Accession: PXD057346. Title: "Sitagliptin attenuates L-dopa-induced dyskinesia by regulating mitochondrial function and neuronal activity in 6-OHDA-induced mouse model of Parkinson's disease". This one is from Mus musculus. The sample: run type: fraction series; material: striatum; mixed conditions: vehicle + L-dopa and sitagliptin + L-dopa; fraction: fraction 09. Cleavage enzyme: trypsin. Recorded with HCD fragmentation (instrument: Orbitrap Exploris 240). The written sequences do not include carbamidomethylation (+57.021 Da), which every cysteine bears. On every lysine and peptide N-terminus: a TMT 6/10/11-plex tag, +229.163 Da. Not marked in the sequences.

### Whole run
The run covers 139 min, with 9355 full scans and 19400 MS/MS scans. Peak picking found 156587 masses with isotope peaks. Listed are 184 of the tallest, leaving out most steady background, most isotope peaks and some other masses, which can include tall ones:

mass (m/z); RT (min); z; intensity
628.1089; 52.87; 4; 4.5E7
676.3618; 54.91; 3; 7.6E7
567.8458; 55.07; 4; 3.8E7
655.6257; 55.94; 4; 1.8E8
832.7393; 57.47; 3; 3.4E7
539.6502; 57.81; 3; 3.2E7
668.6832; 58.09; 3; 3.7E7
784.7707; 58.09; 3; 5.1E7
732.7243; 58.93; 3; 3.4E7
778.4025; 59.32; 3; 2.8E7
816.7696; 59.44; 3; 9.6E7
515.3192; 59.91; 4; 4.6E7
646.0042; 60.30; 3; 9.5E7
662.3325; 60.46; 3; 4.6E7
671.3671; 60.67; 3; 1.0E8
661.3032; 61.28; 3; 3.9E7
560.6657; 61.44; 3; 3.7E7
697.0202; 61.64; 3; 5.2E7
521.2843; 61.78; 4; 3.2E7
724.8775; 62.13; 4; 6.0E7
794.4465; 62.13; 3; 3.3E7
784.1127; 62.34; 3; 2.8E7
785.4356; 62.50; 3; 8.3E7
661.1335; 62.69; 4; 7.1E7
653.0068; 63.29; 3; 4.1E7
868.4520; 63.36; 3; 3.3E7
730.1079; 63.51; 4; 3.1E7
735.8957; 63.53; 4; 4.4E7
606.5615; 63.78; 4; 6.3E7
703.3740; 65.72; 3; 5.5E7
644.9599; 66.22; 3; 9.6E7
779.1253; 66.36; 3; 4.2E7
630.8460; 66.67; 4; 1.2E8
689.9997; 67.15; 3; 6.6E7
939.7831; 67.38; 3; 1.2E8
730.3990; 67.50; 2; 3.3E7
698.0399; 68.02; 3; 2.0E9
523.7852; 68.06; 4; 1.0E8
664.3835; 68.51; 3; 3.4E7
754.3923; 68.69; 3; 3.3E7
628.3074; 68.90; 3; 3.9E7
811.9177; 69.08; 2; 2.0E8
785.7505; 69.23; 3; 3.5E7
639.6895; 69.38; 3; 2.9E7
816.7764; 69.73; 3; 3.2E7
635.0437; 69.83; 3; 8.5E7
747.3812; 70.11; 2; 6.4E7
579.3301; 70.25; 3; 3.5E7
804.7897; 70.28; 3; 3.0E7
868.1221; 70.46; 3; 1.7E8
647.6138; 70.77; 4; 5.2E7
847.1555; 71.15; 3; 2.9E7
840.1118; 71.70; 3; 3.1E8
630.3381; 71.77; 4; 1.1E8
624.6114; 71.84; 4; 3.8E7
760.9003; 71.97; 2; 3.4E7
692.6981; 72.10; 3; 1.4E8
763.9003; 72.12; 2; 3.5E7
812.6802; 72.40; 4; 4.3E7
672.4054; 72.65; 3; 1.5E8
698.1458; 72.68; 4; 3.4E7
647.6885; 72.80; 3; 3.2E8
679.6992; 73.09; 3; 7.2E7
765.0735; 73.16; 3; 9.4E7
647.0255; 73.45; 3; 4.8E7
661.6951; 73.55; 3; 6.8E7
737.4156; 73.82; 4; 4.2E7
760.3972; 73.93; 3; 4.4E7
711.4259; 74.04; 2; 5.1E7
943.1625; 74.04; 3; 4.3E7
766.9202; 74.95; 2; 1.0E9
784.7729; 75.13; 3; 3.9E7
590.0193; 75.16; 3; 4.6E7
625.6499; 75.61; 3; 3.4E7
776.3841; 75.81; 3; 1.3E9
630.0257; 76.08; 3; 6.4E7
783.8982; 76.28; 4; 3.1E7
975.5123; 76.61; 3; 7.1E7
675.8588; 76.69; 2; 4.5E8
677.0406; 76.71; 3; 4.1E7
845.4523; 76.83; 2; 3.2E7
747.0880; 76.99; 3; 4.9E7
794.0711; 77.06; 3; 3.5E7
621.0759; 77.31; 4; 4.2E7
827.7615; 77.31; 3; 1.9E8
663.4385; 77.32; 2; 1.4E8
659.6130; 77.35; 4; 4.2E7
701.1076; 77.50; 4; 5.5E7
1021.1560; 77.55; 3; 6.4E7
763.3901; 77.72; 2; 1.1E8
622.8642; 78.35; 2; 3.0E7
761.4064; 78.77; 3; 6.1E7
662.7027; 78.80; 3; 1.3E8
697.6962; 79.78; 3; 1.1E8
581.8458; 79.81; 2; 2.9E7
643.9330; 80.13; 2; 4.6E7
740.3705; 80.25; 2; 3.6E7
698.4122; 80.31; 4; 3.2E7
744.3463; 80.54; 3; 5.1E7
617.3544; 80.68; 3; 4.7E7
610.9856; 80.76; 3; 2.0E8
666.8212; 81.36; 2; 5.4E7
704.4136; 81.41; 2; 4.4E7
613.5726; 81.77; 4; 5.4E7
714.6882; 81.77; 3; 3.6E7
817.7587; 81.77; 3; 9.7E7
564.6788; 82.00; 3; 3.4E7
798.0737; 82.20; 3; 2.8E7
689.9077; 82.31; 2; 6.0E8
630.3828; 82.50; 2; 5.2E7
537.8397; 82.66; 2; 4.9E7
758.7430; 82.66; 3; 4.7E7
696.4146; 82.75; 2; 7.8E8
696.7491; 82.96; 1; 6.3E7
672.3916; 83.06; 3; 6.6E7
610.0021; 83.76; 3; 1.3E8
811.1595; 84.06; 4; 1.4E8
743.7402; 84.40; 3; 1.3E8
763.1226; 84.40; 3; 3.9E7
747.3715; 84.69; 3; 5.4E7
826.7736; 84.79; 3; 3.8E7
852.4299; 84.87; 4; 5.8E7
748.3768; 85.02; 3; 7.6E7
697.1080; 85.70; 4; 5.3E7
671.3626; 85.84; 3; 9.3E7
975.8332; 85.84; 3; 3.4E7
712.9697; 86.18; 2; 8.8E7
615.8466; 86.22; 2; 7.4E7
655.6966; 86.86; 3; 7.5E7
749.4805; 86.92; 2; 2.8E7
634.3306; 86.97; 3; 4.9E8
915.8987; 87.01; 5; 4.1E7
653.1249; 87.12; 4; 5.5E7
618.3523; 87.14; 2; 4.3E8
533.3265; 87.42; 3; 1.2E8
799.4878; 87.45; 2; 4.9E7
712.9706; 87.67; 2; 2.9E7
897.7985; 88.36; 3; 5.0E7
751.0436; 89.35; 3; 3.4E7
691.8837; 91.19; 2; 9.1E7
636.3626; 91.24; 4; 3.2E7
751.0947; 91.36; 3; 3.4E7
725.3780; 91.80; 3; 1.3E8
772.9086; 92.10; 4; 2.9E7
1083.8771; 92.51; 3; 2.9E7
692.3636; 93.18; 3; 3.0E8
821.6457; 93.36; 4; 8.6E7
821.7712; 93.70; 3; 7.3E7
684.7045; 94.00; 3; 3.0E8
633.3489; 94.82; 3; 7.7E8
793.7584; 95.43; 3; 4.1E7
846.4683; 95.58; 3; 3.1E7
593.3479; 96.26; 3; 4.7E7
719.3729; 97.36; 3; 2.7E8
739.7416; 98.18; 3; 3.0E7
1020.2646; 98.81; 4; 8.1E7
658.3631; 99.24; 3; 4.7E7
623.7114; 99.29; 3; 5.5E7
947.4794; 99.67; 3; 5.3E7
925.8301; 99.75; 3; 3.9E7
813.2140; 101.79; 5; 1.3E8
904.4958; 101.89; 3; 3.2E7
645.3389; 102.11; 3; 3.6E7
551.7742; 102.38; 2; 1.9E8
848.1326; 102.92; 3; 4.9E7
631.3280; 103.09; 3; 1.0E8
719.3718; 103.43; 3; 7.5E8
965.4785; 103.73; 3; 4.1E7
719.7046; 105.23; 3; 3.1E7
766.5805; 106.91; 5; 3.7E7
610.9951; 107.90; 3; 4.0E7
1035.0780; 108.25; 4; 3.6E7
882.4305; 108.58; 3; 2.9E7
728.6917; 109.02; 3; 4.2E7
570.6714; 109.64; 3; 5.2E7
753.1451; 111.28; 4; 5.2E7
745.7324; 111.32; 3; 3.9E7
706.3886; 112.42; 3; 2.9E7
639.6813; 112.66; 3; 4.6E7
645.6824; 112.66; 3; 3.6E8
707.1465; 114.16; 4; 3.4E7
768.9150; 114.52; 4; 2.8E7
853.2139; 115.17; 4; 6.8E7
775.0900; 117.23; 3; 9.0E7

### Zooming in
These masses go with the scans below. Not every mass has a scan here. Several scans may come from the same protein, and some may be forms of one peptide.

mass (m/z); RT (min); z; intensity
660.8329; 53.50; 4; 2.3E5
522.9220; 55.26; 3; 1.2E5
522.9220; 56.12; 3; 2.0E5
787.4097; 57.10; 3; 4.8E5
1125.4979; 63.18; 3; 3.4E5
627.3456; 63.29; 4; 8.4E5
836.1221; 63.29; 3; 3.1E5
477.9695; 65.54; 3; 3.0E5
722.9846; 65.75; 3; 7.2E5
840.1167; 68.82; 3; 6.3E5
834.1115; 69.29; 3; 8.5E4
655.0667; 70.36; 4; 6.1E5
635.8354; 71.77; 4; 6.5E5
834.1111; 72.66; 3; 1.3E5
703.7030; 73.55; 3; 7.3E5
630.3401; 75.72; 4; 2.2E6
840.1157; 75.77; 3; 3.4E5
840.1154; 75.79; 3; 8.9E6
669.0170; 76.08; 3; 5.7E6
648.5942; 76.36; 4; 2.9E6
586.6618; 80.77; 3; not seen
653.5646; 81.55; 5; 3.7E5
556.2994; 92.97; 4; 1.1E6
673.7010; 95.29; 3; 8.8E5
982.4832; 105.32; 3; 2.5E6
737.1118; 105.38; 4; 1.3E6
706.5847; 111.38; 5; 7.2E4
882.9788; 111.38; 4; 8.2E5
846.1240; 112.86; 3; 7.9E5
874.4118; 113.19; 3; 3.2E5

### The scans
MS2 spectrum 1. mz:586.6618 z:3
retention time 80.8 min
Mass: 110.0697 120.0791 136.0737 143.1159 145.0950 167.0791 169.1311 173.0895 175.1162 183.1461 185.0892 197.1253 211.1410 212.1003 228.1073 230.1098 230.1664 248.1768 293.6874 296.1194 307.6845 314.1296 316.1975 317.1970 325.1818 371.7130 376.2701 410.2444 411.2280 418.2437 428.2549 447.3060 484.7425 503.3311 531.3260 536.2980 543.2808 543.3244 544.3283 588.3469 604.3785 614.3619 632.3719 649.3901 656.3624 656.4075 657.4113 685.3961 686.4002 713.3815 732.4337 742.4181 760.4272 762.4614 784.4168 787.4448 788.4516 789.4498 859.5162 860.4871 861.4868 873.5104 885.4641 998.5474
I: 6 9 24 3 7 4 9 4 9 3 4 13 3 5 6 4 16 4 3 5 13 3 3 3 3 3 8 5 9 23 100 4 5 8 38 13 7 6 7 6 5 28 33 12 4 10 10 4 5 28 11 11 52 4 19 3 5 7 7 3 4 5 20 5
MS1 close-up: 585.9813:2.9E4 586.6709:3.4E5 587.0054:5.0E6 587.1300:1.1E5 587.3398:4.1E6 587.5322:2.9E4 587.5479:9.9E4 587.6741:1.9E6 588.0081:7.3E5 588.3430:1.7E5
First choice: STLTQITAGLDPVGR
How sure: confident, 99%
Interpreted peaks: y1 (175.1162); y4 (428.2549); y5 (543.2808); y6 (656.3624); y7 (713.3815); y8 (784.4168); y9 (885.4641); y10 (998.5474); b1 (317.1970); b2 (418.2437); b3 (531.3260); b4 (632.3719); b5 (760.4272); b6 (873.5104); y4-H2O (410.2444); y4-NH3 (411.2280); b4-H2O (614.3619); b5-H2O (742.4181); a3 (503.3311); a4 (604.3785); a5 (732.4337); int TA-CO (145.0950); int PV-CO (169.1311); int TA (173.0895); int PV (197.1253); int TQ-H2O (212.1003); int TQ (230.1098); intact tag (230.1664)

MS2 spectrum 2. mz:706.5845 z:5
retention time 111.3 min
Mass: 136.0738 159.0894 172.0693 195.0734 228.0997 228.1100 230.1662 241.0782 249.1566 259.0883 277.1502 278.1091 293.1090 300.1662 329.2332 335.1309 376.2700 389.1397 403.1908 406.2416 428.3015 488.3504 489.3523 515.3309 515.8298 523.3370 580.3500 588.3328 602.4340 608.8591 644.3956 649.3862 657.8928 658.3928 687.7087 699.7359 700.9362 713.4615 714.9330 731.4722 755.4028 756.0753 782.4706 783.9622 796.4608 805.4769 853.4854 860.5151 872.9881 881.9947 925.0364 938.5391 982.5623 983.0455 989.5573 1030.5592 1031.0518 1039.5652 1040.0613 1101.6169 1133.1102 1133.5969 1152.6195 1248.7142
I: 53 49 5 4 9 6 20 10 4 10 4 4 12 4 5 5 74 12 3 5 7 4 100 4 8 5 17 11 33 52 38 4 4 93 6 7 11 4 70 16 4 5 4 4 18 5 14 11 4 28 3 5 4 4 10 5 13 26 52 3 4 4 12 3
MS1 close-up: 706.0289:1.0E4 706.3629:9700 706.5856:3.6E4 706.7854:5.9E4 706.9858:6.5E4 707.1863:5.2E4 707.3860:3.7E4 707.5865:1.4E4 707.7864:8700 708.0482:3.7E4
First choice: VVSTGKEGVIYNGLSDWLYEEEILK
How sure: confident, 99%
Interpreted peaks: y1 (376.2700); y2 (489.3523); y3 (602.4340); y4 (731.4722); y5 (860.5151); y6 (989.5573); y7 (1152.6195); b1 (329.2332); b2 (428.3015); b3 (515.3309); b6²⁺ (515.8298); b7²⁺ (580.3500); b8²⁺ (608.8591); b9²⁺ (658.3928); b10²⁺ (714.9330); b11²⁺ (796.4608); b12²⁺ (853.4854); b13²⁺ (881.9947); b14²⁺ (938.5391); b16²⁺ (1039.5652); y4-H2O (713.4615); b9-H2O²⁺ (649.3862); b13-H2O²⁺ (872.9881); b16-H2O²⁺ (1030.5592); b16-NH3²⁺ (1031.0518); int NG (172.0693); int EE-H2O (241.0782); int IY-CO (249.1566); int EE (259.0883); int IY (277.1502); int YN (278.1091); int YE (293.1090); int WL (300.1662); int YNG (335.1309); int SDW (389.1397); Y immonium (136.0738); W immonium (159.0894); intact tag (230.1662); b16²⁺+i (1040.0613)

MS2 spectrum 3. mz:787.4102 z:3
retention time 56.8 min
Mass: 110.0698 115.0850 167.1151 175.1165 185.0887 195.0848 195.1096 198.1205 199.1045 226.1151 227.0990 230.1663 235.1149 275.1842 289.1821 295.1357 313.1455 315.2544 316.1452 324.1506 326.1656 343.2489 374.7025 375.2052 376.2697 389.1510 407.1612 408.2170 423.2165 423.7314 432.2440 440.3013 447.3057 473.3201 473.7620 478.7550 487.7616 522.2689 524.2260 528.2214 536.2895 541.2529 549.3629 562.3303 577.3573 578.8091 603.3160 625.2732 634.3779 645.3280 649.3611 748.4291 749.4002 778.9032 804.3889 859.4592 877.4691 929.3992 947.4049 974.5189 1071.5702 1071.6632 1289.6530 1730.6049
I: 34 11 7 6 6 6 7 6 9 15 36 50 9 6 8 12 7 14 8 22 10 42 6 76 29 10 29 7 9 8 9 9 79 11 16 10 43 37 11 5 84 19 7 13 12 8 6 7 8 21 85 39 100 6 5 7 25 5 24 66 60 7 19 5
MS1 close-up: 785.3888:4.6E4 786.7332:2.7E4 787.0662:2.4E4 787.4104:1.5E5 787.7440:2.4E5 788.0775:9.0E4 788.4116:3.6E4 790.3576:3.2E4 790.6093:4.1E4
First choice: IPHGDPQSLDPPEVSN(deam)AK
How sure: confident, 99%
Interpreted peaks: y1 (376.2697); y2 (447.3057); y3 (562.3303); y4 (649.3611); y5 (748.4291); y6 (877.4691); y8 (1071.5702); y8²⁺ (536.2895); b1 (343.2489); b2 (440.3013); b3 (577.3573); b3²⁺ (289.1821); b4 (634.3779); b5 (749.4002); b5²⁺ (375.2052); b6²⁺ (423.7314); b7 (974.5189); b7²⁺ (487.7616); b10 (1289.6530); b10²⁺ (645.3280); y6-H2O (859.4592); b7-H2O²⁺ (478.7550); b8-H2O²⁺ (522.2689); b9-H2O²⁺ (578.8091); a1 (315.2544); a3 (549.3629); int PP-CO (167.1151); int HG (195.0848); int PP (195.1096); int PQ-CO (198.1205); int PE-CO (199.1045); int PQ (226.1151); int PE (227.0990); int PH (235.1149); int PQS-H2O (295.1357); int PQS (313.1455); int SLD (316.1452); int PPE (324.1506); int LDP (326.1656); int PHGD (407.1612); int LDPP (423.2165); int PEVSN(deam) (528.2214); int PQSLD (541.2529); int PPEVSN(deam) (625.2732); H immonium (110.0698); intact tag (230.1663)

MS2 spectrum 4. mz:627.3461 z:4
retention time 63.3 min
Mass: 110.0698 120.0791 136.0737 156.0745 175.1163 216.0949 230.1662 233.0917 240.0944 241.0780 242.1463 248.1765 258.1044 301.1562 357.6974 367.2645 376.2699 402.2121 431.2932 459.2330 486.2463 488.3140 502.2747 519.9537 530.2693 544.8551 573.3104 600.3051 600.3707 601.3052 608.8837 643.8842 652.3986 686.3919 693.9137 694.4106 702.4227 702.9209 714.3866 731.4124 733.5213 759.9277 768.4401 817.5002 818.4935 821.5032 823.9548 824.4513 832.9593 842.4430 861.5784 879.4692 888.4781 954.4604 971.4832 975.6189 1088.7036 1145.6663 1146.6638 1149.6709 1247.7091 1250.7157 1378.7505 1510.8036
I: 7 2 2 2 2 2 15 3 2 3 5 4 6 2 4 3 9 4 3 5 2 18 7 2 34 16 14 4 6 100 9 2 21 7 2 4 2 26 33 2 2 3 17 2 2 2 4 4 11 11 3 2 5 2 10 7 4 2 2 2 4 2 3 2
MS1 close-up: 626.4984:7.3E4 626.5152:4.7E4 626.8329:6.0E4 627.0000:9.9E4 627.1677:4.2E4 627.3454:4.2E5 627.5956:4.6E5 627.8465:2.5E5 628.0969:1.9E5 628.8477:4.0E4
First choice: GDGAALQEMTSQINQKK
How sure: confident, 99%
Interpreted peaks: y1 (376.2699); y2 (733.5213); y2²⁺ (367.2645); y3 (861.5784); y3²⁺ (431.2932); y4 (975.6189); y4²⁺ (488.3140); y5 (1088.7036); y5²⁺ (544.8551); y6²⁺ (608.8837); y7²⁺ (652.3986); y8²⁺ (702.9209); y9²⁺ (768.4401); y10²⁺ (832.9593); b2 (402.2121); b3 (459.2330); b4 (530.2693); b5 (601.3052); b6 (714.3866); b7 (842.4430); b8 (971.4832); y6-NH3²⁺ (600.3707); y7-NH3²⁺ (643.8842); y8-H2O²⁺ (693.9137); y8-NH3²⁺ (694.4106); y9-NH3²⁺ (759.9277); y10-H2O²⁺ (823.9548); y10-NH3²⁺ (824.4513); y11-NH3²⁺ (888.4781); b8-NH3 (954.4604); a4 (502.2747); a5 (573.3104); a6 (686.3919); int SQ (216.0949); int MT (233.0917); int QE-H2O (240.0944); int LQ (242.1463); int QE (258.1044); intact tag (230.1662)

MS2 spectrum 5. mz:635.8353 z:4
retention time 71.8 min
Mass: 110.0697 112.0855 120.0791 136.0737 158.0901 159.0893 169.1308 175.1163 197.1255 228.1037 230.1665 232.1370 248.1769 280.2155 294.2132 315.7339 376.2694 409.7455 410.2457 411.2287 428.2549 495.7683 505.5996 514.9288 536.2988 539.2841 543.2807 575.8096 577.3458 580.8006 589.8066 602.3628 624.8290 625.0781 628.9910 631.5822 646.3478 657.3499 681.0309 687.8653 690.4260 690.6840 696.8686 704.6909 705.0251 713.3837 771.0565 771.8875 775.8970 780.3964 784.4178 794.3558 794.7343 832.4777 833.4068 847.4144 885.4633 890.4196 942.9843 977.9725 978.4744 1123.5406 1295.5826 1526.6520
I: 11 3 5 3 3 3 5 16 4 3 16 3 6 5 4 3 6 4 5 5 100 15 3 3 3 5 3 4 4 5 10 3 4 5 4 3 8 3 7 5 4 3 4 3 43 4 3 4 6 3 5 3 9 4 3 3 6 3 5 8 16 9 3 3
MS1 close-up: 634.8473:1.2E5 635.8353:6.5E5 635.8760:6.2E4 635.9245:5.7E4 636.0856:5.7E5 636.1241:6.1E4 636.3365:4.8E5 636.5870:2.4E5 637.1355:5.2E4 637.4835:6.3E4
First choice: unassigned

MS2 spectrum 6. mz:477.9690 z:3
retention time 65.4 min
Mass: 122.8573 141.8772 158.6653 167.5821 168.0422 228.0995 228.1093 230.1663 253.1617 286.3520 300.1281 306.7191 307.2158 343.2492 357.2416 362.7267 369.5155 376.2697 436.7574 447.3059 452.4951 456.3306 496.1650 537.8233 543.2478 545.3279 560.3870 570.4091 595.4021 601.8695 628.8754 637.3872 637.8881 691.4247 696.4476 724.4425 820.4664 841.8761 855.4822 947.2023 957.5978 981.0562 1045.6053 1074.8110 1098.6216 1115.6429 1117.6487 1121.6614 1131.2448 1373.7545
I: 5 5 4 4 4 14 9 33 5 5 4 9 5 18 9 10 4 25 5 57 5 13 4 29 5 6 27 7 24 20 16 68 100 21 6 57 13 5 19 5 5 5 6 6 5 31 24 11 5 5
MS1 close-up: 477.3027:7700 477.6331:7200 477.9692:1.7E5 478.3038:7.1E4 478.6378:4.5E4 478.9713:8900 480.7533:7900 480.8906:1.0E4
First choice: LLREMLAK
How sure: confident, 99%
Interpreted peaks: y1 (376.2697); y2 (447.3059); y3 (560.3870); y4 (691.4247); y5 (820.4664); y7²⁺ (545.3279); b1 (343.2492); b2 (456.3306); b3²⁺ (306.7191); b5²⁺ (436.7574); b3-NH3 (595.4021); b4-NH3 (724.4425); b4-NH3²⁺ (362.7267); b5-NH3 (855.4822); intact tag (230.1663)

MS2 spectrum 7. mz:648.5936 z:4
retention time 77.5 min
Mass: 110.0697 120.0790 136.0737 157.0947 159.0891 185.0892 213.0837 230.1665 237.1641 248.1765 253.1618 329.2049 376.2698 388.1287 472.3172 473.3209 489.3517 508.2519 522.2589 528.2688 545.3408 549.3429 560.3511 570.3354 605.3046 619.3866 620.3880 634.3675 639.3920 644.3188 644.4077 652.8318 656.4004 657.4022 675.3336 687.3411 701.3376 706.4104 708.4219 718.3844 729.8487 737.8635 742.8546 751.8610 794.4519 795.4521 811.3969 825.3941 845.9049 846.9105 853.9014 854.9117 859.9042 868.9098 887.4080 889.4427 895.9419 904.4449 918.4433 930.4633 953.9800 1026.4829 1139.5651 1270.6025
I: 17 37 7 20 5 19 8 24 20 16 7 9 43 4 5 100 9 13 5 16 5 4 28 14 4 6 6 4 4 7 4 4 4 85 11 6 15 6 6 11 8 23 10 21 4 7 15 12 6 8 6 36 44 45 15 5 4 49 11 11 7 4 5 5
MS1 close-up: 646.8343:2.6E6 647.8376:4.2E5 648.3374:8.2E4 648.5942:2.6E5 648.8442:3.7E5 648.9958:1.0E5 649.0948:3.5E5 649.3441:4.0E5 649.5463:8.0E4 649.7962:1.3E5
First choice: DYQEIAGQLSCLEAVLQRIR
How sure: doubtful, 35%
Interpreted peaks: y9²⁺ (549.3429); b2 (508.2519); Y immonium (136.0737)

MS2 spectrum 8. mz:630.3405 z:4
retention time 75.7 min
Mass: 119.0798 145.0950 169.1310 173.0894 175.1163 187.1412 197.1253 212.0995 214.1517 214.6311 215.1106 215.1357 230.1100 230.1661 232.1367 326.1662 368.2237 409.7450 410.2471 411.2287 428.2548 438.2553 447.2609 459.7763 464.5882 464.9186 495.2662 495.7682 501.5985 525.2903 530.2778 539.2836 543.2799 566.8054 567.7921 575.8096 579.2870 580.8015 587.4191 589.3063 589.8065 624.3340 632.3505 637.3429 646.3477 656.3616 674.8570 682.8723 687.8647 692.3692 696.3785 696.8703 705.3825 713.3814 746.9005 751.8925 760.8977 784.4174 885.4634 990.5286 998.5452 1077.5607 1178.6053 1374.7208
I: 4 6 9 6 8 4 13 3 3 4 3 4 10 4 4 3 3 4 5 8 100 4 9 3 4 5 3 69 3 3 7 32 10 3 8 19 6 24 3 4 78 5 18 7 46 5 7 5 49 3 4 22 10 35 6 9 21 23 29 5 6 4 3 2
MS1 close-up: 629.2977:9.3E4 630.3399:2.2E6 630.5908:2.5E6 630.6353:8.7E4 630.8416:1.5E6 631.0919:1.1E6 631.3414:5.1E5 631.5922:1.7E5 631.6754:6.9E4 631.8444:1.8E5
Compared with scan 1, the neutral mass is about 760.37 Da heavier. Recurring here: that scan's y1, y4, y5, y6, y7, y8, y9 and y10. Moved by the same mass: scan 1's b1 to 1077.5607 (b6 here), b2 to 1178.6053 (b7 here).
First choice: KACGDSTLTQITAGLDPVGR
How sure: confident, 99%
Interpreted peaks: y1 (175.1163); y2 (232.1367); y4 (428.2548); y4²⁺ (214.6311); y5 (543.2799); y6 (656.3616); y7 (713.3814); y8 (784.4174); y9 (885.4634); y10 (998.5452); b1 (587.4191); b3²⁺ (409.7450); b4²⁺ (438.2553); b5 (990.5286); b5²⁺ (495.7682); b6 (1077.5607); b6²⁺ (539.2836); b7 (1178.6053); b7²⁺ (589.8065); b8²⁺ (646.3477); b9²⁺ (696.8703); b10²⁺ (760.8977); y2-NH3 (215.1106); y4-H2O (410.2471); y4-NH3 (411.2287); b6-H2O²⁺ (530.2778); b7-H2O²⁺ (580.8015); b8-H2O²⁺ (637.3429); b9-H2O (1374.7208); b9-H2O²⁺ (687.8647); b10-H2O²⁺ (751.8925); int TA-CO (145.0950); int PV-CO (169.1310); int TA (173.0894); int TL-CO (187.1412); int PV (197.1253); int TQ-H2O (212.0995); int TL (215.1357); int TQ (230.1100); int LDP (326.1662); intact tag (230.1661)

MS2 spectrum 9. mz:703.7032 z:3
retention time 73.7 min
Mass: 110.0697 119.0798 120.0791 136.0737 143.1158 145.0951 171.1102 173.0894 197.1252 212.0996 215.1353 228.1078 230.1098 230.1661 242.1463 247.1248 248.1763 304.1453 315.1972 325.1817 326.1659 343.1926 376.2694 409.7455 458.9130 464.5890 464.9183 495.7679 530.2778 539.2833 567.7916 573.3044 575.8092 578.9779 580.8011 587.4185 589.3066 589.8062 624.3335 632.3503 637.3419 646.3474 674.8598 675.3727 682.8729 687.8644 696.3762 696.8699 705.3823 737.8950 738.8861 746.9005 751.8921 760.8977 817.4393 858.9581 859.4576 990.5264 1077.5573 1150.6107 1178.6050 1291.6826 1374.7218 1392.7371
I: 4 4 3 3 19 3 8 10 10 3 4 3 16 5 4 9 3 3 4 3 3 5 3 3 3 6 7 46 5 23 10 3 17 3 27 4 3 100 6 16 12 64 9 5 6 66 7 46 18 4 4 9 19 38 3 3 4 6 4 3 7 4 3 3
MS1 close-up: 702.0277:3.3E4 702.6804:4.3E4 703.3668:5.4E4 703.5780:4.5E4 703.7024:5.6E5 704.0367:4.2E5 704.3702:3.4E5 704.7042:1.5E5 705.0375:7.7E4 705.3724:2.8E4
Against scan 8, this peptide measures about 409.25 Da lighter. Recurring here: that scan's b5²⁺, b6, b6²⁺, b7, b7²⁺, b8²⁺, b9²⁺ and b10²⁺. Moved by the same mass: that scan's y7 to 304.1453 (y3 here), y10 to 589.3066 (y6 here).
First choice: KACGDSTLTQITAGLD
How sure: confident, 99%
Interpreted peaks: y2 (247.1248); y3 (304.1453); y6 (589.3066); b1 (587.4185); b3²⁺ (409.7455); b5 (990.5264); b5²⁺ (495.7679); b6 (1077.5573); b6²⁺ (539.2833); b7 (1178.6050); b7²⁺ (589.8062); b8 (1291.6826); b8²⁺ (646.3474); b9 (1392.7371); b9²⁺ (696.8699); b10²⁺ (760.8977); b11²⁺ (817.4393); b6-H2O²⁺ (530.2778); b7-H2O²⁺ (580.8011); b8-H2O²⁺ (637.3419); b9-H2O (1374.7218); b9-H2O²⁺ (687.8644); b10-H2O²⁺ (751.8921); b12-H2O²⁺ (858.9581); b12-NH3²⁺ (859.4576); a7 (1150.6107); int GL-CO (143.1158); int TA-CO (145.0951); int GL (171.1102); int TA (173.0894); int TL-H2O (197.1252); int TQ-H2O (212.0996); int TL (215.1353); int TQ (230.1098); int QI (242.1463); int LTQ-H2O (325.1817); int LTQ (343.1926); intact tag (230.1661)

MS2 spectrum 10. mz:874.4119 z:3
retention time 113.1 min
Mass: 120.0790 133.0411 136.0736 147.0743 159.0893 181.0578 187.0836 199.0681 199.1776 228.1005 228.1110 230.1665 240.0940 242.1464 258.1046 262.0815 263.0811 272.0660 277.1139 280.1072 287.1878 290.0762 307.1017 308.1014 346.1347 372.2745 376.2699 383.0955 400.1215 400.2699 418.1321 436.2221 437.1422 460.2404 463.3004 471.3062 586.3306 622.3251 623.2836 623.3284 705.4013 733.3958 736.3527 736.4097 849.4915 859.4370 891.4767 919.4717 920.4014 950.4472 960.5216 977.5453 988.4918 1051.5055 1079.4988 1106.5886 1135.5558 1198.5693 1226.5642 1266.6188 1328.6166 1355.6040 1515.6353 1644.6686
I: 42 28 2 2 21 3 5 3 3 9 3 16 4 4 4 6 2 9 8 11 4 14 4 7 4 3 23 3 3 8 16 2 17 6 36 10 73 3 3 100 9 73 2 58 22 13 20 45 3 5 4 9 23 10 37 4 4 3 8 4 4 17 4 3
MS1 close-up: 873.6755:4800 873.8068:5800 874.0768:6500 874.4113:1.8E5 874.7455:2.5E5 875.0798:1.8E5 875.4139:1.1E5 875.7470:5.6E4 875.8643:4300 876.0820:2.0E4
First choice: GLADFWCFECEQLICSK
How sure: confident, 99%
Interpreted peaks: y1 (376.2699); y2 (463.3004); y3 (623.3284); y4 (736.4097); y5 (849.4915); y6 (977.5453); y7 (1106.5886); y8 (1266.6188); b1 (287.1878); b2 (400.2699); b3 (471.3062); b4 (586.3306); b5 (733.3958); b6 (919.4717); b7 (1079.4988); b8 (1226.5642); b9 (1355.6040); b10 (1515.6353); b11 (1644.6686); y6-NH3 (960.5216); a2 (372.2745); a5 (705.4013); a6 (891.4767); a7 (1051.5055); a8 (1198.5693); int EQ-H2O (240.0940); int QL (242.1464); int EQ (258.1046); int EC-CO (262.0815); int EC-H2O (272.0660); int FE (277.1139); int CF-CO (280.1072); int EC (290.0762); int CF (308.1014); int CEQ-H2O (400.1215); int CEQ (418.1321); int CFE (437.1422); F immonium (120.0790); C(cam) immonium (133.0411); W immonium (159.0893); intact tag (230.1665)

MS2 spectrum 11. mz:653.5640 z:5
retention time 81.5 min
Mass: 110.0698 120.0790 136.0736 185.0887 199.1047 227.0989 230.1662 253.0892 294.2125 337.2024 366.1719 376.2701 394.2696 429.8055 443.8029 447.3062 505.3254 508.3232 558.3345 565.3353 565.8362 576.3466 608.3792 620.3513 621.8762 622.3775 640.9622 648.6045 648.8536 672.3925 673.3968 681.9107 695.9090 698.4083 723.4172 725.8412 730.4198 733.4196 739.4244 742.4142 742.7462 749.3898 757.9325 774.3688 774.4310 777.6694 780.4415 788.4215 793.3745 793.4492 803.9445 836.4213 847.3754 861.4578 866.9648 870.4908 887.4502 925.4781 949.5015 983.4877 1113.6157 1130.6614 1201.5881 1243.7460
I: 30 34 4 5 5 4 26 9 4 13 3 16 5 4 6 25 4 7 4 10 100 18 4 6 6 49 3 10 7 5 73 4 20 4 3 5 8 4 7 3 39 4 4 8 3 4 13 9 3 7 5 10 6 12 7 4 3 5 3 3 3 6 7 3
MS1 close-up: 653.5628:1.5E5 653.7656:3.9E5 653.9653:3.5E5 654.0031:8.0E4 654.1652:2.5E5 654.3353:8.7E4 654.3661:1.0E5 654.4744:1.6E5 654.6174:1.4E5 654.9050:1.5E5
First choice: KVTVEDLFSEDFKIHDPEAK
How sure: confident, 99%
Interpreted peaks: y1 (376.2701); y2 (447.3062); y3 (576.3466); y4 (673.3968); y4²⁺ (337.2024); y5 (788.4215); y6 (925.4781); y8²⁺ (698.4083); b1²⁺ (294.2125); b3²⁺ (394.2696); b4²⁺ (443.8029); b5²⁺ (508.3232); b6 (1130.6614); b6²⁺ (565.8362); b7 (1243.7460); b7²⁺ (622.3775); b8²⁺ (695.9090); b9²⁺ (739.4244); b10²⁺ (803.9445); b11²⁺ (861.4578); b13²⁺ (1113.6157); b13³⁺ (742.7462); b14³⁺ (780.4415); y3-H2O (558.3345); b9-H2O²⁺ (730.4198); int PE-CO (199.1047); int PE (227.0989); int HD (253.0892); int IHD (366.1719); int FK (505.3254); int DFK (620.3513); int EDFK (749.3898); H immonium (110.0698); F immonium (120.0790); intact tag (230.1662)

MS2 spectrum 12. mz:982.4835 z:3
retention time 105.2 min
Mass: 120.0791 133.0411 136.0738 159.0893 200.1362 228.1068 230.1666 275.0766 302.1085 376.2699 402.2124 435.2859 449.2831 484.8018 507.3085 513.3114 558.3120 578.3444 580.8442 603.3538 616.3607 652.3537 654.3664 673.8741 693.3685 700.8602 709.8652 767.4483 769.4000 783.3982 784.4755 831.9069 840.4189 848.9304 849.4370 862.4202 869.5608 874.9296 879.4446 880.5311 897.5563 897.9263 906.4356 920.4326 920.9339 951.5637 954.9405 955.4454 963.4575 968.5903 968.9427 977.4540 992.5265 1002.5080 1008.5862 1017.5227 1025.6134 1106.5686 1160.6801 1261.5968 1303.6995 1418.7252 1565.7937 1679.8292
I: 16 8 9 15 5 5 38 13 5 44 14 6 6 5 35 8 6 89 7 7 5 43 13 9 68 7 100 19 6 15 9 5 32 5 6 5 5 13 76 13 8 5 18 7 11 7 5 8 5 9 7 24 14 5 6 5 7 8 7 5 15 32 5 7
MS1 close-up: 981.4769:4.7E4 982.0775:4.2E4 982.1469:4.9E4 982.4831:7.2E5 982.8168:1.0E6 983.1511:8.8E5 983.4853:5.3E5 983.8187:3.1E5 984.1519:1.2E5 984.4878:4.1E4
First choice: S(fo)GRLLLAGYDDFNCNIWDAMK
How sure: fairly confident, 85%
Interpreted peaks: y1 (376.2699); y2 (507.3085); y3 (578.3444); y4 (693.3685); y5 (879.4446); y6 (992.5265); y7 (1106.5686); b2 (402.2124); b3 (558.3120); b5 (784.4755); b6 (897.5563); b6²⁺ (449.2831); b7 (968.5903); b7²⁺ (484.8018); b8 (1025.6134); b8²⁺ (513.3114); b10 (1303.6995); b10²⁺ (652.3537); b11 (1418.7252); b11²⁺ (709.8652); b12 (1565.7937); b12²⁺ (783.3982); b13 (1679.8292); b13²⁺ (840.4189); b14²⁺ (920.4326); b15²⁺ (977.4540); y5-NH3 (862.4202); b4-NH3 (654.3664); b5-NH3 (767.4483); b6-NH3 (880.5311); b7-NH3 (951.5637); b8-NH3 (1008.5862); b11-H2O²⁺ (700.8602); b13-NH3²⁺ (831.9069); b15-NH3²⁺ (968.9427); a6 (869.5608); int NC (275.0766); int WD (302.1085); F immonium (120.0791); C(cam) immonium (133.0411); Y immonium (136.0738); W immonium (159.0893); intact tag (230.1666); b14²⁺+i (920.9339)

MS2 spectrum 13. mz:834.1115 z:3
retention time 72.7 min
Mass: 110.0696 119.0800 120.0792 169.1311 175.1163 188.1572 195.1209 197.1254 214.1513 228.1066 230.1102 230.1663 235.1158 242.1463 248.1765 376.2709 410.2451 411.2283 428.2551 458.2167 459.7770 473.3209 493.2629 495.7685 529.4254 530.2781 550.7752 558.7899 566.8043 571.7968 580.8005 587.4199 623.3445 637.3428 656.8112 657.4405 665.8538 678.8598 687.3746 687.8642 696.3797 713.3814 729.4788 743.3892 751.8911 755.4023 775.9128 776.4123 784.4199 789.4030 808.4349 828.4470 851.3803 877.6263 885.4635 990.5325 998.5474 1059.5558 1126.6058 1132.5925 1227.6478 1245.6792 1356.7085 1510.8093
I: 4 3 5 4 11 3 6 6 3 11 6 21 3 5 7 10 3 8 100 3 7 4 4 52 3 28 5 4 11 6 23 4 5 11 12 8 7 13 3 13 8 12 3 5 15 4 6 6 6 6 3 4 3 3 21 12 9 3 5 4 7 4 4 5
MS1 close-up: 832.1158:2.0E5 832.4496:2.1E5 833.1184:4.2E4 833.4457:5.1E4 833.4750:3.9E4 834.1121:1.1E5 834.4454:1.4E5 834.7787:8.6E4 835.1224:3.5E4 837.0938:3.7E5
Against scan 8, the neutral mass is about 18.02 Da lighter. The peaks in common include that scan's b5, b5²⁺, y1, y4, y7, y8, y9 and y10. Moved by the same mass, divided by the ion's charge: scan 8's b6 to 1059.5558, b6²⁺ to 530.2781, b7²⁺ to 580.8005, b8²⁺ to 637.3428, b9²⁺ to 687.8642.
First choice: KACGDS(-h2o)TLTQITAGLDPVGR
How sure: fairly confident, 85%
Interpreted peaks: y1 (175.1163); y4 (428.2551); y7 (713.3814); y8 (784.4199); y9 (885.4635); y10 (998.5474); y11 (1126.6058); y12 (1227.6478); y15 (1510.8093); b1 (587.4199); b5 (990.5325); b5²⁺ (495.7685); b6 (1059.5558); b6²⁺ (530.2781); b7²⁺ (580.8005); b8²⁺ (637.3428); b9²⁺ (687.8642); b10²⁺ (751.8911); b11²⁺ (808.4349); y4-H2O (410.2451); y4-NH3 (411.2283); b7-H2O²⁺ (571.7968); b9-H2O (1356.7085); b9-H2O²⁺ (678.8598); int PV-CO (169.1311); int PV (197.1254); int QI-CO (214.1513); int TQ (230.1102); int QI (242.1463); intact tag (230.1663)

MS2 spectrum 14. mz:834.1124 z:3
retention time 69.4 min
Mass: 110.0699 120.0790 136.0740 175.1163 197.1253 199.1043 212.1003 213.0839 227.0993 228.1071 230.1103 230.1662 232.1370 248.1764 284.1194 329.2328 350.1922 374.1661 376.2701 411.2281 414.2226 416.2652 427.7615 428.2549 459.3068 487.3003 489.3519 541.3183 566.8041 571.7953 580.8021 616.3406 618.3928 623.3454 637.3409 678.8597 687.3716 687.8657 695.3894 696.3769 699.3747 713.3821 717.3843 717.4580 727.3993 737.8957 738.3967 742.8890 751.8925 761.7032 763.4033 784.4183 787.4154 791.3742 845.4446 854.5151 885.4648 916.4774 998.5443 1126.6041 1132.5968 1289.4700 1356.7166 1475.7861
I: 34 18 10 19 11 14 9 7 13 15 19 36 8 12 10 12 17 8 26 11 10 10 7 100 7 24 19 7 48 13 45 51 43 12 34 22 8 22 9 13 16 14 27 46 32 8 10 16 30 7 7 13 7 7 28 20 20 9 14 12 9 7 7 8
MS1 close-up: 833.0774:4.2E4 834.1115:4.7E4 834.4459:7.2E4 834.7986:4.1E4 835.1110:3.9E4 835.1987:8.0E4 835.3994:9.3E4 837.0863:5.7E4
First choice: KACGDS(-h2o)TLTQITAGLDPVGR
How sure: doubtful, 35%
Could also be: KACGDST(-h2o)LTQITAGLDPVGR, doubtful, 35%; KACGD(-h2o)STLTQITAGLDPVGR, doubtful, 20%
The fragments leave the site open.
Interpreted peaks, taking the likeliest candidate: y1 (175.1163); y2 (232.1370); y4 (428.2549); y7 (713.3821); y8 (784.4183); y9 (885.4648); y10 (998.5443); y11 (1126.6041); b7²⁺ (580.8021); b8²⁺ (637.3409); b9²⁺ (687.8657); b10²⁺ (751.8925); y4-NH3 (411.2281); b7-H2O²⁺ (571.7953); b9-H2O (1356.7166); b9-H2O²⁺ (678.8597); b10-H2O²⁺ (742.8890); int TAG-H2O (212.1003); int TAG (230.1103); intact tag (230.1662)

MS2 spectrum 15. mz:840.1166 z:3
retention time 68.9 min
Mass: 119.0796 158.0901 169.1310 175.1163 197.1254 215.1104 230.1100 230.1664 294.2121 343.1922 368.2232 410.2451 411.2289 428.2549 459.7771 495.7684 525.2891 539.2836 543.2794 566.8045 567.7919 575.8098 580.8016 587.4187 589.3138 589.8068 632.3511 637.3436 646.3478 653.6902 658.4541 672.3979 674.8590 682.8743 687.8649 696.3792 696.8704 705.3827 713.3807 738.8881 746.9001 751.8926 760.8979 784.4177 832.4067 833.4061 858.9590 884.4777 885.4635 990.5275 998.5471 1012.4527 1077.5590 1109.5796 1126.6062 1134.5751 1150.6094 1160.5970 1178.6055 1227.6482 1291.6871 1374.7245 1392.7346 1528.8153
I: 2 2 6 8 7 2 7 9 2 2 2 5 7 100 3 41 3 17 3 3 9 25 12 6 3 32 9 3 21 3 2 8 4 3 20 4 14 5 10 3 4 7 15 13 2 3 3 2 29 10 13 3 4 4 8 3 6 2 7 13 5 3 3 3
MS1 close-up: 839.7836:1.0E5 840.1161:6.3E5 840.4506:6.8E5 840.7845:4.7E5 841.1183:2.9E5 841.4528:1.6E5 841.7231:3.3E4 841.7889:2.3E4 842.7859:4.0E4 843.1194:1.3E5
Same neutral mass as scan 8, in a different charge state, but 7 min earlier. Recurring here: that scan's b10²⁺, y1, y4, y5, y7, y8, y9 and y10.
First choice: KACGDSTLTQITAGLDPVGR
How sure: confident, 99%
Interpreted peaks: y1 (175.1163); y4 (428.2549); y5 (543.2794); y7 (713.3807); y8 (784.4177); y9 (885.4635); y10 (998.5471); y11 (1126.6062); y12 (1227.6482); y15 (1528.8153); b1 (587.4187); b1²⁺ (294.2121); b2 (658.4541); b5 (990.5275); b5²⁺ (495.7684); b6 (1077.5590); b6²⁺ (539.2836); b7 (1178.6055); b7²⁺ (589.8068); b8 (1291.6871); b8²⁺ (646.3478); b9 (1392.7346); b9²⁺ (696.8704); b10²⁺ (760.8979); y1-NH3 (158.0901); y2-NH3 (215.1104); y4-H2O (410.2451); y4-NH3 (411.2289); y11-NH3 (1109.5796); b7-H2O (1160.5970); b7-H2O²⁺ (580.8016); b8-H2O²⁺ (637.3436); b9-H2O (1374.7245); b9-H2O²⁺ (687.8649); b10-H2O²⁺ (751.8926); b12-H2O²⁺ (858.9590); a7 (1150.6094); int PV-CO (169.1310); int PV (197.1254); int TQ (230.1100); int LTQ (343.1922); intact tag (230.1664)

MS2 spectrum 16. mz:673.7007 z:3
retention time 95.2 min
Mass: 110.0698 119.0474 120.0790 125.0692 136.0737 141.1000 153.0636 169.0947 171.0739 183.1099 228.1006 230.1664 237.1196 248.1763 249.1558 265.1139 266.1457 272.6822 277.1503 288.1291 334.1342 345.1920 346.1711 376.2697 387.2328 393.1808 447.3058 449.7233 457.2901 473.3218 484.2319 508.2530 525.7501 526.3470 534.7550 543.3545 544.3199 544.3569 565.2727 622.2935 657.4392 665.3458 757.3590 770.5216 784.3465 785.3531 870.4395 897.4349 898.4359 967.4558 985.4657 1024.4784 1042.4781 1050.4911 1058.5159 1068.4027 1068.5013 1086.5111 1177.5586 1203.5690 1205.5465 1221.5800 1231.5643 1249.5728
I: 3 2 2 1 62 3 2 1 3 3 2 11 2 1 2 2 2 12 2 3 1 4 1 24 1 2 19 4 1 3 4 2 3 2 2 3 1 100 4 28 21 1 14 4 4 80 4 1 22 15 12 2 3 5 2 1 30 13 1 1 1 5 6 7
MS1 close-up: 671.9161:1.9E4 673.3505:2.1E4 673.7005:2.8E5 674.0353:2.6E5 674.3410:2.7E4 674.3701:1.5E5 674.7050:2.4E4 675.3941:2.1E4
First choice: DYGGYLSTYILPAK
How sure: confident, 99%
Interpreted peaks: y1 (376.2697); y2 (447.3058); y3 (544.3569); y3²⁺ (272.6822); y4 (657.4392); y5 (770.5216); b1 (345.1920); b2 (508.2530); b3 (565.2727); b4 (622.2935); b5 (785.3531); b6 (898.4359); b7 (985.4657); b8 (1086.5111); b9 (1249.5728); y3-H2O (526.3470); b7-H2O (967.4558); b8-H2O (1068.5013); b9-H2O (1231.5643); a5 (757.3590); a6 (870.4395); a8 (1058.5159); a9 (1221.5800); int PA-CO (141.1000); int PA (169.0947); int TY-CO (237.1196); int YL-CO (249.1558); int TY (265.1139); int YL (277.1503); Y immonium (136.0737); intact tag (230.1664)

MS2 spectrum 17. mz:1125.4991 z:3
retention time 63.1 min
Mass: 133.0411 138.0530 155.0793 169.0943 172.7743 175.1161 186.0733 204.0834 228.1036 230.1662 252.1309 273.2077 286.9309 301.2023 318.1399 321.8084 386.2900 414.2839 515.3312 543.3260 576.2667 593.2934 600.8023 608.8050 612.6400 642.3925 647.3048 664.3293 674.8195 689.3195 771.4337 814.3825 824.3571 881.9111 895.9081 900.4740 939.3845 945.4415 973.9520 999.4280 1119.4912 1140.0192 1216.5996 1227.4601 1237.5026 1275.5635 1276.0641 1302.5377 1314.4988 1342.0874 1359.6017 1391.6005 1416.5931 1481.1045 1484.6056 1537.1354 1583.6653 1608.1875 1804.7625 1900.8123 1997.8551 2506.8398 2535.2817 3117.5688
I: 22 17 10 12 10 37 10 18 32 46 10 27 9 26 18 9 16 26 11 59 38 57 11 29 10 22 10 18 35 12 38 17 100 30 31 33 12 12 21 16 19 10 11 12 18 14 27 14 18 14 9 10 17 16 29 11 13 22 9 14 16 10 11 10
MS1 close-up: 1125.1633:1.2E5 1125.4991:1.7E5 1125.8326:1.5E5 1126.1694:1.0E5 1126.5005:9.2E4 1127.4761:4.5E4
First choice: ALEVEECRCPPGYVGLSCQDCAPGYTR at M+1
How sure: fairly confident, 90%
Interpreted peaks: y1 (175.1161); y5 (593.2934); y6 (664.3293); y7 (824.3571); y8 (939.3845); y10 (1227.4601); y11 (1314.4988); y13 (1484.6056); y14 (1583.6653); y17 (1900.8123); y18 (1997.8551); y18²⁺ (999.4280); y21²⁺ (1237.5026); y26²⁺ (1537.1354); b1 (301.2023); b2 (414.2839); b3 (543.3260); b4 (642.3925); b5 (771.4337); b6 (900.4740); b8 (1216.5996); b8²⁺ (608.8050); b12²⁺ (814.3825); b13²⁺ (895.9081); b14²⁺ (945.4415); b15²⁺ (973.9520); b20²⁺ (1275.5635); y5-NH3 (576.2667); y6-NH3 (647.3048); b9-NH3 (1359.6017); a1 (273.2077); a2 (386.2900); a3 (515.3312); p-NH3³⁺ (1119.4912); int PG (155.0793); int AP (169.0943); int PPG (252.1309); int PGY (318.1399); C(cam) immonium (133.0411); intact tag (230.1662); b20²⁺+i (1276.0641)

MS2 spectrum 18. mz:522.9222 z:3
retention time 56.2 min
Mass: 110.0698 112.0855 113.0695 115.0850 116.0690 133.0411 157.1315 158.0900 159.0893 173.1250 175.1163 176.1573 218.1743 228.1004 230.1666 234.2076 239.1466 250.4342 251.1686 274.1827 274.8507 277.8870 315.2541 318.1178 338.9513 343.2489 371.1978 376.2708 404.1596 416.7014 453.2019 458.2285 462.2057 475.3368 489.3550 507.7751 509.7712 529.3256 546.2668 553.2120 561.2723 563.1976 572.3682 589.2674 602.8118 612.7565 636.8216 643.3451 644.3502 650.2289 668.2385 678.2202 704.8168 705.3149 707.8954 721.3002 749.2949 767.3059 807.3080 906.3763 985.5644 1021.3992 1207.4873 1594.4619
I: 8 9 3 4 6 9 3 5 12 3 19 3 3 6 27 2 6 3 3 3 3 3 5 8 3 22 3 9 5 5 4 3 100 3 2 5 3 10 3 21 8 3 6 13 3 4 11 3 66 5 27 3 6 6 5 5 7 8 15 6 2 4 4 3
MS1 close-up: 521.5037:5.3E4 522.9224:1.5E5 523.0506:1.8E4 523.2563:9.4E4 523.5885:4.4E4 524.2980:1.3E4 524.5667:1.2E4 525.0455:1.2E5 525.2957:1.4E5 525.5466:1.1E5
First choice: LWDVRDSMCR
How sure: confident, 99%
Interpreted peaks: y1 (175.1163); y4 (553.2120); y5 (668.2385); y7²⁺ (462.2057); y9²⁺ (612.7565); b1 (343.2489); b2 (529.3256); b3 (644.3502); b6²⁺ (507.7751); y1-NH3 (158.0900); y2-NH3 (318.1178); y5-H2O (650.2289); y6-NH3 (807.3080); y6-NH3²⁺ (404.1596); y7-NH3 (906.3763); y7-H2O²⁺ (453.2019); y8-NH3 (1021.3992); y9-NH3 (1207.4873); a1 (315.2541); int DVR (371.1978); int VRDS (458.2285); R-NH3 immonium (112.0855); C(cam) immonium (133.0411); W immonium (159.0893); intact tag (230.1666)

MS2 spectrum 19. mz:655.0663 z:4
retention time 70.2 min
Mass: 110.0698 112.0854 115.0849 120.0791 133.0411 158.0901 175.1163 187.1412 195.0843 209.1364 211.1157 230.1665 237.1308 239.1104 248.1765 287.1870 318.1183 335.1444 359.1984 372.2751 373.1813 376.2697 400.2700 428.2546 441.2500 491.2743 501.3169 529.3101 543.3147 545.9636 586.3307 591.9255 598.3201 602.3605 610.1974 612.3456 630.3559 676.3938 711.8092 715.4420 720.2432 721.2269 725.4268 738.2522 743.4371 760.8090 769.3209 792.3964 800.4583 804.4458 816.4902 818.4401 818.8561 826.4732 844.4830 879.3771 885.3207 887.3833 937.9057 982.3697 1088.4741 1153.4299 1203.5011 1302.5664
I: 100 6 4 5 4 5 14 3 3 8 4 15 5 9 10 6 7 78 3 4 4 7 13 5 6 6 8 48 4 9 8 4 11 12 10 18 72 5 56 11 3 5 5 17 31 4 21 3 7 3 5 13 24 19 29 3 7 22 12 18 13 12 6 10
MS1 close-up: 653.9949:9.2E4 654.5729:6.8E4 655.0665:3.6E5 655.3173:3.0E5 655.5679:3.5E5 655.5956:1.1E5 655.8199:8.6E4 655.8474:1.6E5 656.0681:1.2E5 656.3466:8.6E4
First choice: GLETLTHVDLRGNPFQCDCR
How sure: confident, 99%
Interpreted peaks: y1 (175.1163); y2 (335.1444); y4 (610.1974); y5 (738.2522); y6 (885.3207); y7 (982.3697); y9 (1153.4299); y11²⁺ (711.8092); y12²⁺ (769.3209); y13²⁺ (818.8561); y14²⁺ (887.3833); y14³⁺ (591.9255); y15²⁺ (937.9057); b1 (287.1870); b2 (400.2700); b3 (529.3101); b4 (630.3559); b5 (743.4371); b6 (844.4830); b7²⁺ (491.2743); b9²⁺ (598.3201); b13²⁺ (818.4401); b13³⁺ (545.9636); y1-NH3 (158.0901); y2-NH3 (318.1183); y5-H2O (720.2432); y5-NH3 (721.2269); y12-NH3²⁺ (760.8090); b4-H2O (612.3456); b5-H2O (725.4268); b6-H2O (826.4732); a2 (372.2751); a3 (501.3169); a4 (602.3605); a5 (715.4420); a6 (816.4902); int HV-CO (209.1364); int TH-CO (211.1157); int HV (237.1308); int TH (239.1104); int PFQ (373.1813); int LRGN (441.2500); H immonium (110.0698); R-NH3 immonium (112.0854); F immonium (120.0791); C(cam) immonium (133.0411); intact tag (230.1665)

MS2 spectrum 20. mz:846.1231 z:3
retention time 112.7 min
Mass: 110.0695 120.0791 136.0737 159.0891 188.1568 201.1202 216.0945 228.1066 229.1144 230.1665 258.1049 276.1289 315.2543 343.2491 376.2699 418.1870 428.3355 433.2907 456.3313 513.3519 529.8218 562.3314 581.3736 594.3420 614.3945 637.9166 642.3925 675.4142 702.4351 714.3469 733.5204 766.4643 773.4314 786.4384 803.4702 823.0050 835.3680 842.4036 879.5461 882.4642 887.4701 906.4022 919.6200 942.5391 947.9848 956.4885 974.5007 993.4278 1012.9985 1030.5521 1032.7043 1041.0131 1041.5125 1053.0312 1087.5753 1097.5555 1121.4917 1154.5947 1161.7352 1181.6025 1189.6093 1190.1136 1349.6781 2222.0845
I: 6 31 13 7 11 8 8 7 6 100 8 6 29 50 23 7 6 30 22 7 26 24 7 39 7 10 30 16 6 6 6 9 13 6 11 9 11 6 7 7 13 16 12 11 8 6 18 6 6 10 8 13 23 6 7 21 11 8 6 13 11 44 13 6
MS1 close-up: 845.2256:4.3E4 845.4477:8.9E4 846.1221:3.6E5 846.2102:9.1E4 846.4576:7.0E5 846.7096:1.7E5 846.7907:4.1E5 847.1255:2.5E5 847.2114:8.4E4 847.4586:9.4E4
First choice: LIGEMNSLFDEVRQIEGK
How sure: confident, 99%
Interpreted peaks: y1 (376.2699); y2 (433.2907); y3 (562.3314); y4 (675.4142); y5 (803.4702); y7²⁺ (529.8218); y8²⁺ (594.3420); y13²⁺ (882.4642); y14²⁺ (947.9848); y16²⁺ (1041.0131); y17²⁺ (1097.5555); b1 (343.2491); b2 (456.3313); b3 (513.3519); b4 (642.3925); b5 (773.4314); b6 (887.4701); b7 (974.5007); b8 (1087.5753); b10 (1349.6781); y5-NH3 (786.4384); y6-NH3 (942.5391); b7-H2O (956.4885); a1 (315.2543); a2 (428.3355); a4 (614.3945); int SL (201.1202); int EV (229.1144); F immonium (120.0791); intact tag (230.1665); y16²⁺+i (1041.5125)

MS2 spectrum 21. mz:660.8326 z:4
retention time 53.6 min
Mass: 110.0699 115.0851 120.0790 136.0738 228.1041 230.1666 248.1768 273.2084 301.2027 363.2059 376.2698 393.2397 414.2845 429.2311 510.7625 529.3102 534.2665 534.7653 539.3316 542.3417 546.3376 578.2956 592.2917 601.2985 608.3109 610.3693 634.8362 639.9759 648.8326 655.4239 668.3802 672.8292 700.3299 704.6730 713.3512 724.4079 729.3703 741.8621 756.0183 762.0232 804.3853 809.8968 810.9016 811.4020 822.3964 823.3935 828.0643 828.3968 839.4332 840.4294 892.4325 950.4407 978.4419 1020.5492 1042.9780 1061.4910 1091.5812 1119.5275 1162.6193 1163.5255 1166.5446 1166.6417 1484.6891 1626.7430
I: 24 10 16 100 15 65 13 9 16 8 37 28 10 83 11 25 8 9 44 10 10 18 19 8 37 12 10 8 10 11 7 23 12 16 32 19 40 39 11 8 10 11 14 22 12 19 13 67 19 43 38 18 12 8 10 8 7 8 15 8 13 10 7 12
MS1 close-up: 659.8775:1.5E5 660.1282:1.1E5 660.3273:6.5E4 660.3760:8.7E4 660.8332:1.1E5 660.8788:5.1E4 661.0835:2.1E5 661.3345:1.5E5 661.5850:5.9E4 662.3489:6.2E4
First choice: AIDRGDYYLEGYRDNAYK
How sure: confident, 99%
Interpreted peaks: y1 (376.2698); y2 (539.3316); y3 (610.3693); y4 (724.4079); y5 (839.4332); y8²⁺ (608.3109); y9²⁺ (672.8292); y10²⁺ (729.3703); y11²⁺ (810.9016); y12²⁺ (892.4325); y15³⁺ (704.6730); b1 (301.2027); b2 (414.2845); b3 (529.3102); b6²⁺ (429.2311); b7²⁺ (510.7625); b8²⁺ (592.2917); b9²⁺ (648.8326); b10²⁺ (713.3512); b11²⁺ (741.8621); b12²⁺ (823.3935); b13³⁺ (601.2985); b4-NH3 (668.3802); b5-NH3²⁺ (363.2059); b6-NH3 (840.4294); b8-NH3 (1166.5446); b14-NH3²⁺ (950.4407); b16-NH3²⁺ (1042.9780); a1 (273.2084); Y immonium (136.0738); intact tag (230.1666); y11²⁺+i (811.4020)

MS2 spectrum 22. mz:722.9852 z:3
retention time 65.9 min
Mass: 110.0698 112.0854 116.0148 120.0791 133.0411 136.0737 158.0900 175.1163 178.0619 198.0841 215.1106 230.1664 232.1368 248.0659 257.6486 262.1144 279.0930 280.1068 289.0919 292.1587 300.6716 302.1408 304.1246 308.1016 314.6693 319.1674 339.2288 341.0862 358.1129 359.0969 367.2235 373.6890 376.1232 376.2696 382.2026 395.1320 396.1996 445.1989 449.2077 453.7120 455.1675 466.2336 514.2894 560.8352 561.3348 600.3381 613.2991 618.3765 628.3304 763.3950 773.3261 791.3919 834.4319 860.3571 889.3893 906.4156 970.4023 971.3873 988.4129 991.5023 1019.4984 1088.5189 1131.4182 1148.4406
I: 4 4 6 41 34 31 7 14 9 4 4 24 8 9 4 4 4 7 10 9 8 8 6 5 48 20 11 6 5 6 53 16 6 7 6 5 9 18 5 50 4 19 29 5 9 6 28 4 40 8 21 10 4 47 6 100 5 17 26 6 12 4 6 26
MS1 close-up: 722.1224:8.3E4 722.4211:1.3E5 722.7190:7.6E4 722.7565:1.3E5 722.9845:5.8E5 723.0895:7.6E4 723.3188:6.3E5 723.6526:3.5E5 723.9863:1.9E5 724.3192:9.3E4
First choice: HFNYDICQSCFFSGR
How sure: confident, 99%
Interpreted peaks: y1 (175.1163); y2 (232.1368); y3 (319.1674); y4 (466.2336); y5 (613.2991); y6 (773.3261); y7 (860.3571); y8 (988.4129); y9 (1148.4406); b1 (367.2235); b2 (514.2894); b2²⁺ (257.6486); b3 (628.3304); b3²⁺ (314.6693); b4 (791.3919); b4²⁺ (396.1996); b5 (906.4156); b5²⁺ (453.7120); b6 (1019.4984); y1-NH3 (158.0900); y2-NH3 (215.1106); y3-NH3 (302.1408); y4-NH3 (449.2077); y8-H2O (970.4023); y8-NH3 (971.3873); y9-NH3 (1131.4182); b5-NH3 (889.3893); b5-NH3²⁺ (445.1989); a1 (339.2288); a3 (600.3381); a4 (763.3950); a6 (991.5023); int SC (248.0659); int FN (262.1144); int YD (279.0930); int CF-CO (280.1068); int CQ (289.0919); int CF (308.1016); int CQS-H2O (358.1129); int CQS (376.1232); int SCF (395.1320); int CFF (455.1675); H immonium (110.0698); R-NH3 immonium (112.0854); F immonium (120.0791); C(cam) immonium (133.0411); Y immonium (136.0737); intact tag (230.1664)

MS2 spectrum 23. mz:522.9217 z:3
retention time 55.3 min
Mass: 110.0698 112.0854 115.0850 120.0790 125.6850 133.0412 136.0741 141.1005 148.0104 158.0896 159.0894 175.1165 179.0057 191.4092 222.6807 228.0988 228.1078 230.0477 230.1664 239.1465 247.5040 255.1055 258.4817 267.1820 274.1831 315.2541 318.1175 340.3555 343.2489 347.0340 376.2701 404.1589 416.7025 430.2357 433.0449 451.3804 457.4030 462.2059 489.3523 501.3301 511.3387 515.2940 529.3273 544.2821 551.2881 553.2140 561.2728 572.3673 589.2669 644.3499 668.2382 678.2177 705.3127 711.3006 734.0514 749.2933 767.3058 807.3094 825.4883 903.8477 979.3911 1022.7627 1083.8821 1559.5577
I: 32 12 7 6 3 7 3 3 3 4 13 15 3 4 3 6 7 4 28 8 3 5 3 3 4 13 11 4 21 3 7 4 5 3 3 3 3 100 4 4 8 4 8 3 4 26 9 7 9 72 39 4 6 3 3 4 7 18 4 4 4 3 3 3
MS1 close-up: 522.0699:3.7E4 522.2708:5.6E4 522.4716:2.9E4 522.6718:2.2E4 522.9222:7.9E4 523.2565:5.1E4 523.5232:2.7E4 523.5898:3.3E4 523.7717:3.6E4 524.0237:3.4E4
Same precursor as scan 18. Shared peaks include scan 18's b1, b2, b3, y1, y4, y5 and y7²⁺.
First choice: LWDVRDSMCR
How sure: confident, 99%
Interpreted peaks: y1 (175.1165); y4 (553.2140); y5 (668.2382); y7²⁺ (462.2059); b1 (343.2489); b2 (529.3273); b3 (644.3499); b7²⁺ (551.2881); y1-NH3 (158.0896); y2-NH3 (318.1175); y6-NH3 (807.3094); y6-NH3²⁺ (404.1589); a1 (315.2541); a2 (501.3301); R-NH3 immonium (112.0854); C(cam) immonium (133.0412); W immonium (159.0894); intact tag (230.1664)

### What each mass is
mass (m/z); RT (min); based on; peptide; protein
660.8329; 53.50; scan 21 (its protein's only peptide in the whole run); AIDRGDYYLEGYRDNAYK; Pcmtd1 (rests on one peptide)
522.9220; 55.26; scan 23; LWDVRDSMCR; Gnb2
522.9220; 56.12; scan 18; LWDVRDSMCR; Gnb2
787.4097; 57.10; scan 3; IPHGDPQSLDPPEVSN(deam)AK; Dpp6
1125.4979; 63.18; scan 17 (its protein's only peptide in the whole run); ALEVEECRCPPGYVGLSCQDCAPGYTR at M+1; Hspg2 (rests on one peptide)
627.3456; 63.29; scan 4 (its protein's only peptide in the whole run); GDGAALQEMTSQINQKK; Tsr2 (rests on one peptide)
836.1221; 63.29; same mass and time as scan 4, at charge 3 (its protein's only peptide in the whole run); GDGAALQEMTSQINQKK; Tsr2 (rests on one peptide)
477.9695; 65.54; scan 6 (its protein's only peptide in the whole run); LLREMLAK; Ptpn23 (rests on one peptide)
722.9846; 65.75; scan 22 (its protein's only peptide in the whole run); HFNYDICQSCFFSGR; Dmd (rests on one peptide)
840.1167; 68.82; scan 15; KACGDSTLTQITAGLDPVGR; Gnb2
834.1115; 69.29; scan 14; KACGDS(-h2o)TLTQITAGLDPVGR (site uncertain); Gnb2
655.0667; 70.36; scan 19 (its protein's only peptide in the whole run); GLETLTHVDLRGNPFQCDCR; Lgi4 (rests on one peptide)
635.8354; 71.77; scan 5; unknown; -
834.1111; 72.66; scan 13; KACGDS(-h2o)TLTQITAGLDPVGR; Gnb2
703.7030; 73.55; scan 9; KACGDSTLTQITAGLD; Gnb2
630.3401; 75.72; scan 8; KACGDSTLTQITAGLDPVGR; Gnb2
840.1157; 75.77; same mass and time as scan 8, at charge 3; KACGDSTLTQITAGLDPVGR; Gnb2
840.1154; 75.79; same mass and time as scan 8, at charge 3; KACGDSTLTQITAGLDPVGR; Gnb2
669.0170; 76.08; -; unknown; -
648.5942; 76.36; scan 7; DYQEIAGQLSCLEAVLQRIR (only a guess); Pml, if the peptide is right
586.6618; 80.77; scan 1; STLTQITAGLDPVGR; Gnb2
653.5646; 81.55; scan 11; KVTVEDLFSEDFKIHDPEAK; Dpp6
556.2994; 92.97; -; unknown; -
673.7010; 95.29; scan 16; DYGGYLSTYILPAK; Dpp6
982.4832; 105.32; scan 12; S(fo)GRLLLAGYDDFNCNIWDAMK; Gnb2
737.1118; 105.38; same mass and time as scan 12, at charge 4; S(fo)GRLLLAGYDDFNCNIWDAMK; Gnb2
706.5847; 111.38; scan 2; VVSTGKEGVIYNGLSDWLYEEEILK; Dpp6
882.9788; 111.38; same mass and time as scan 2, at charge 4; VVSTGKEGVIYNGLSDWLYEEEILK; Dpp6
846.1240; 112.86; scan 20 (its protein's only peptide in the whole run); LIGEMNSLFDEVRQIEGK; Stx18 (rests on one peptide)
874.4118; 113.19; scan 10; GLADFWCFECEQLICSK; Pml

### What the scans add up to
- Scans 1, 8, 9, 12, 13, 14, 15, 18 and 23: 5 peptides of Guanine nucleotide-binding protein G(I)/G(S)/G(T) subunit beta-2 (Gnb2, P62880). These scans cover residues 23-42, 210-219 and 281-301 of its 340 residues.
- Scans 2, 3, 11 and 16: 4 peptides of A-type potassium channel modulatory protein DPP6 (Dpp6, Q9Z218). These scans cover residues 69-88, 163-180, 214-238 and 651-664 of its 804 residues.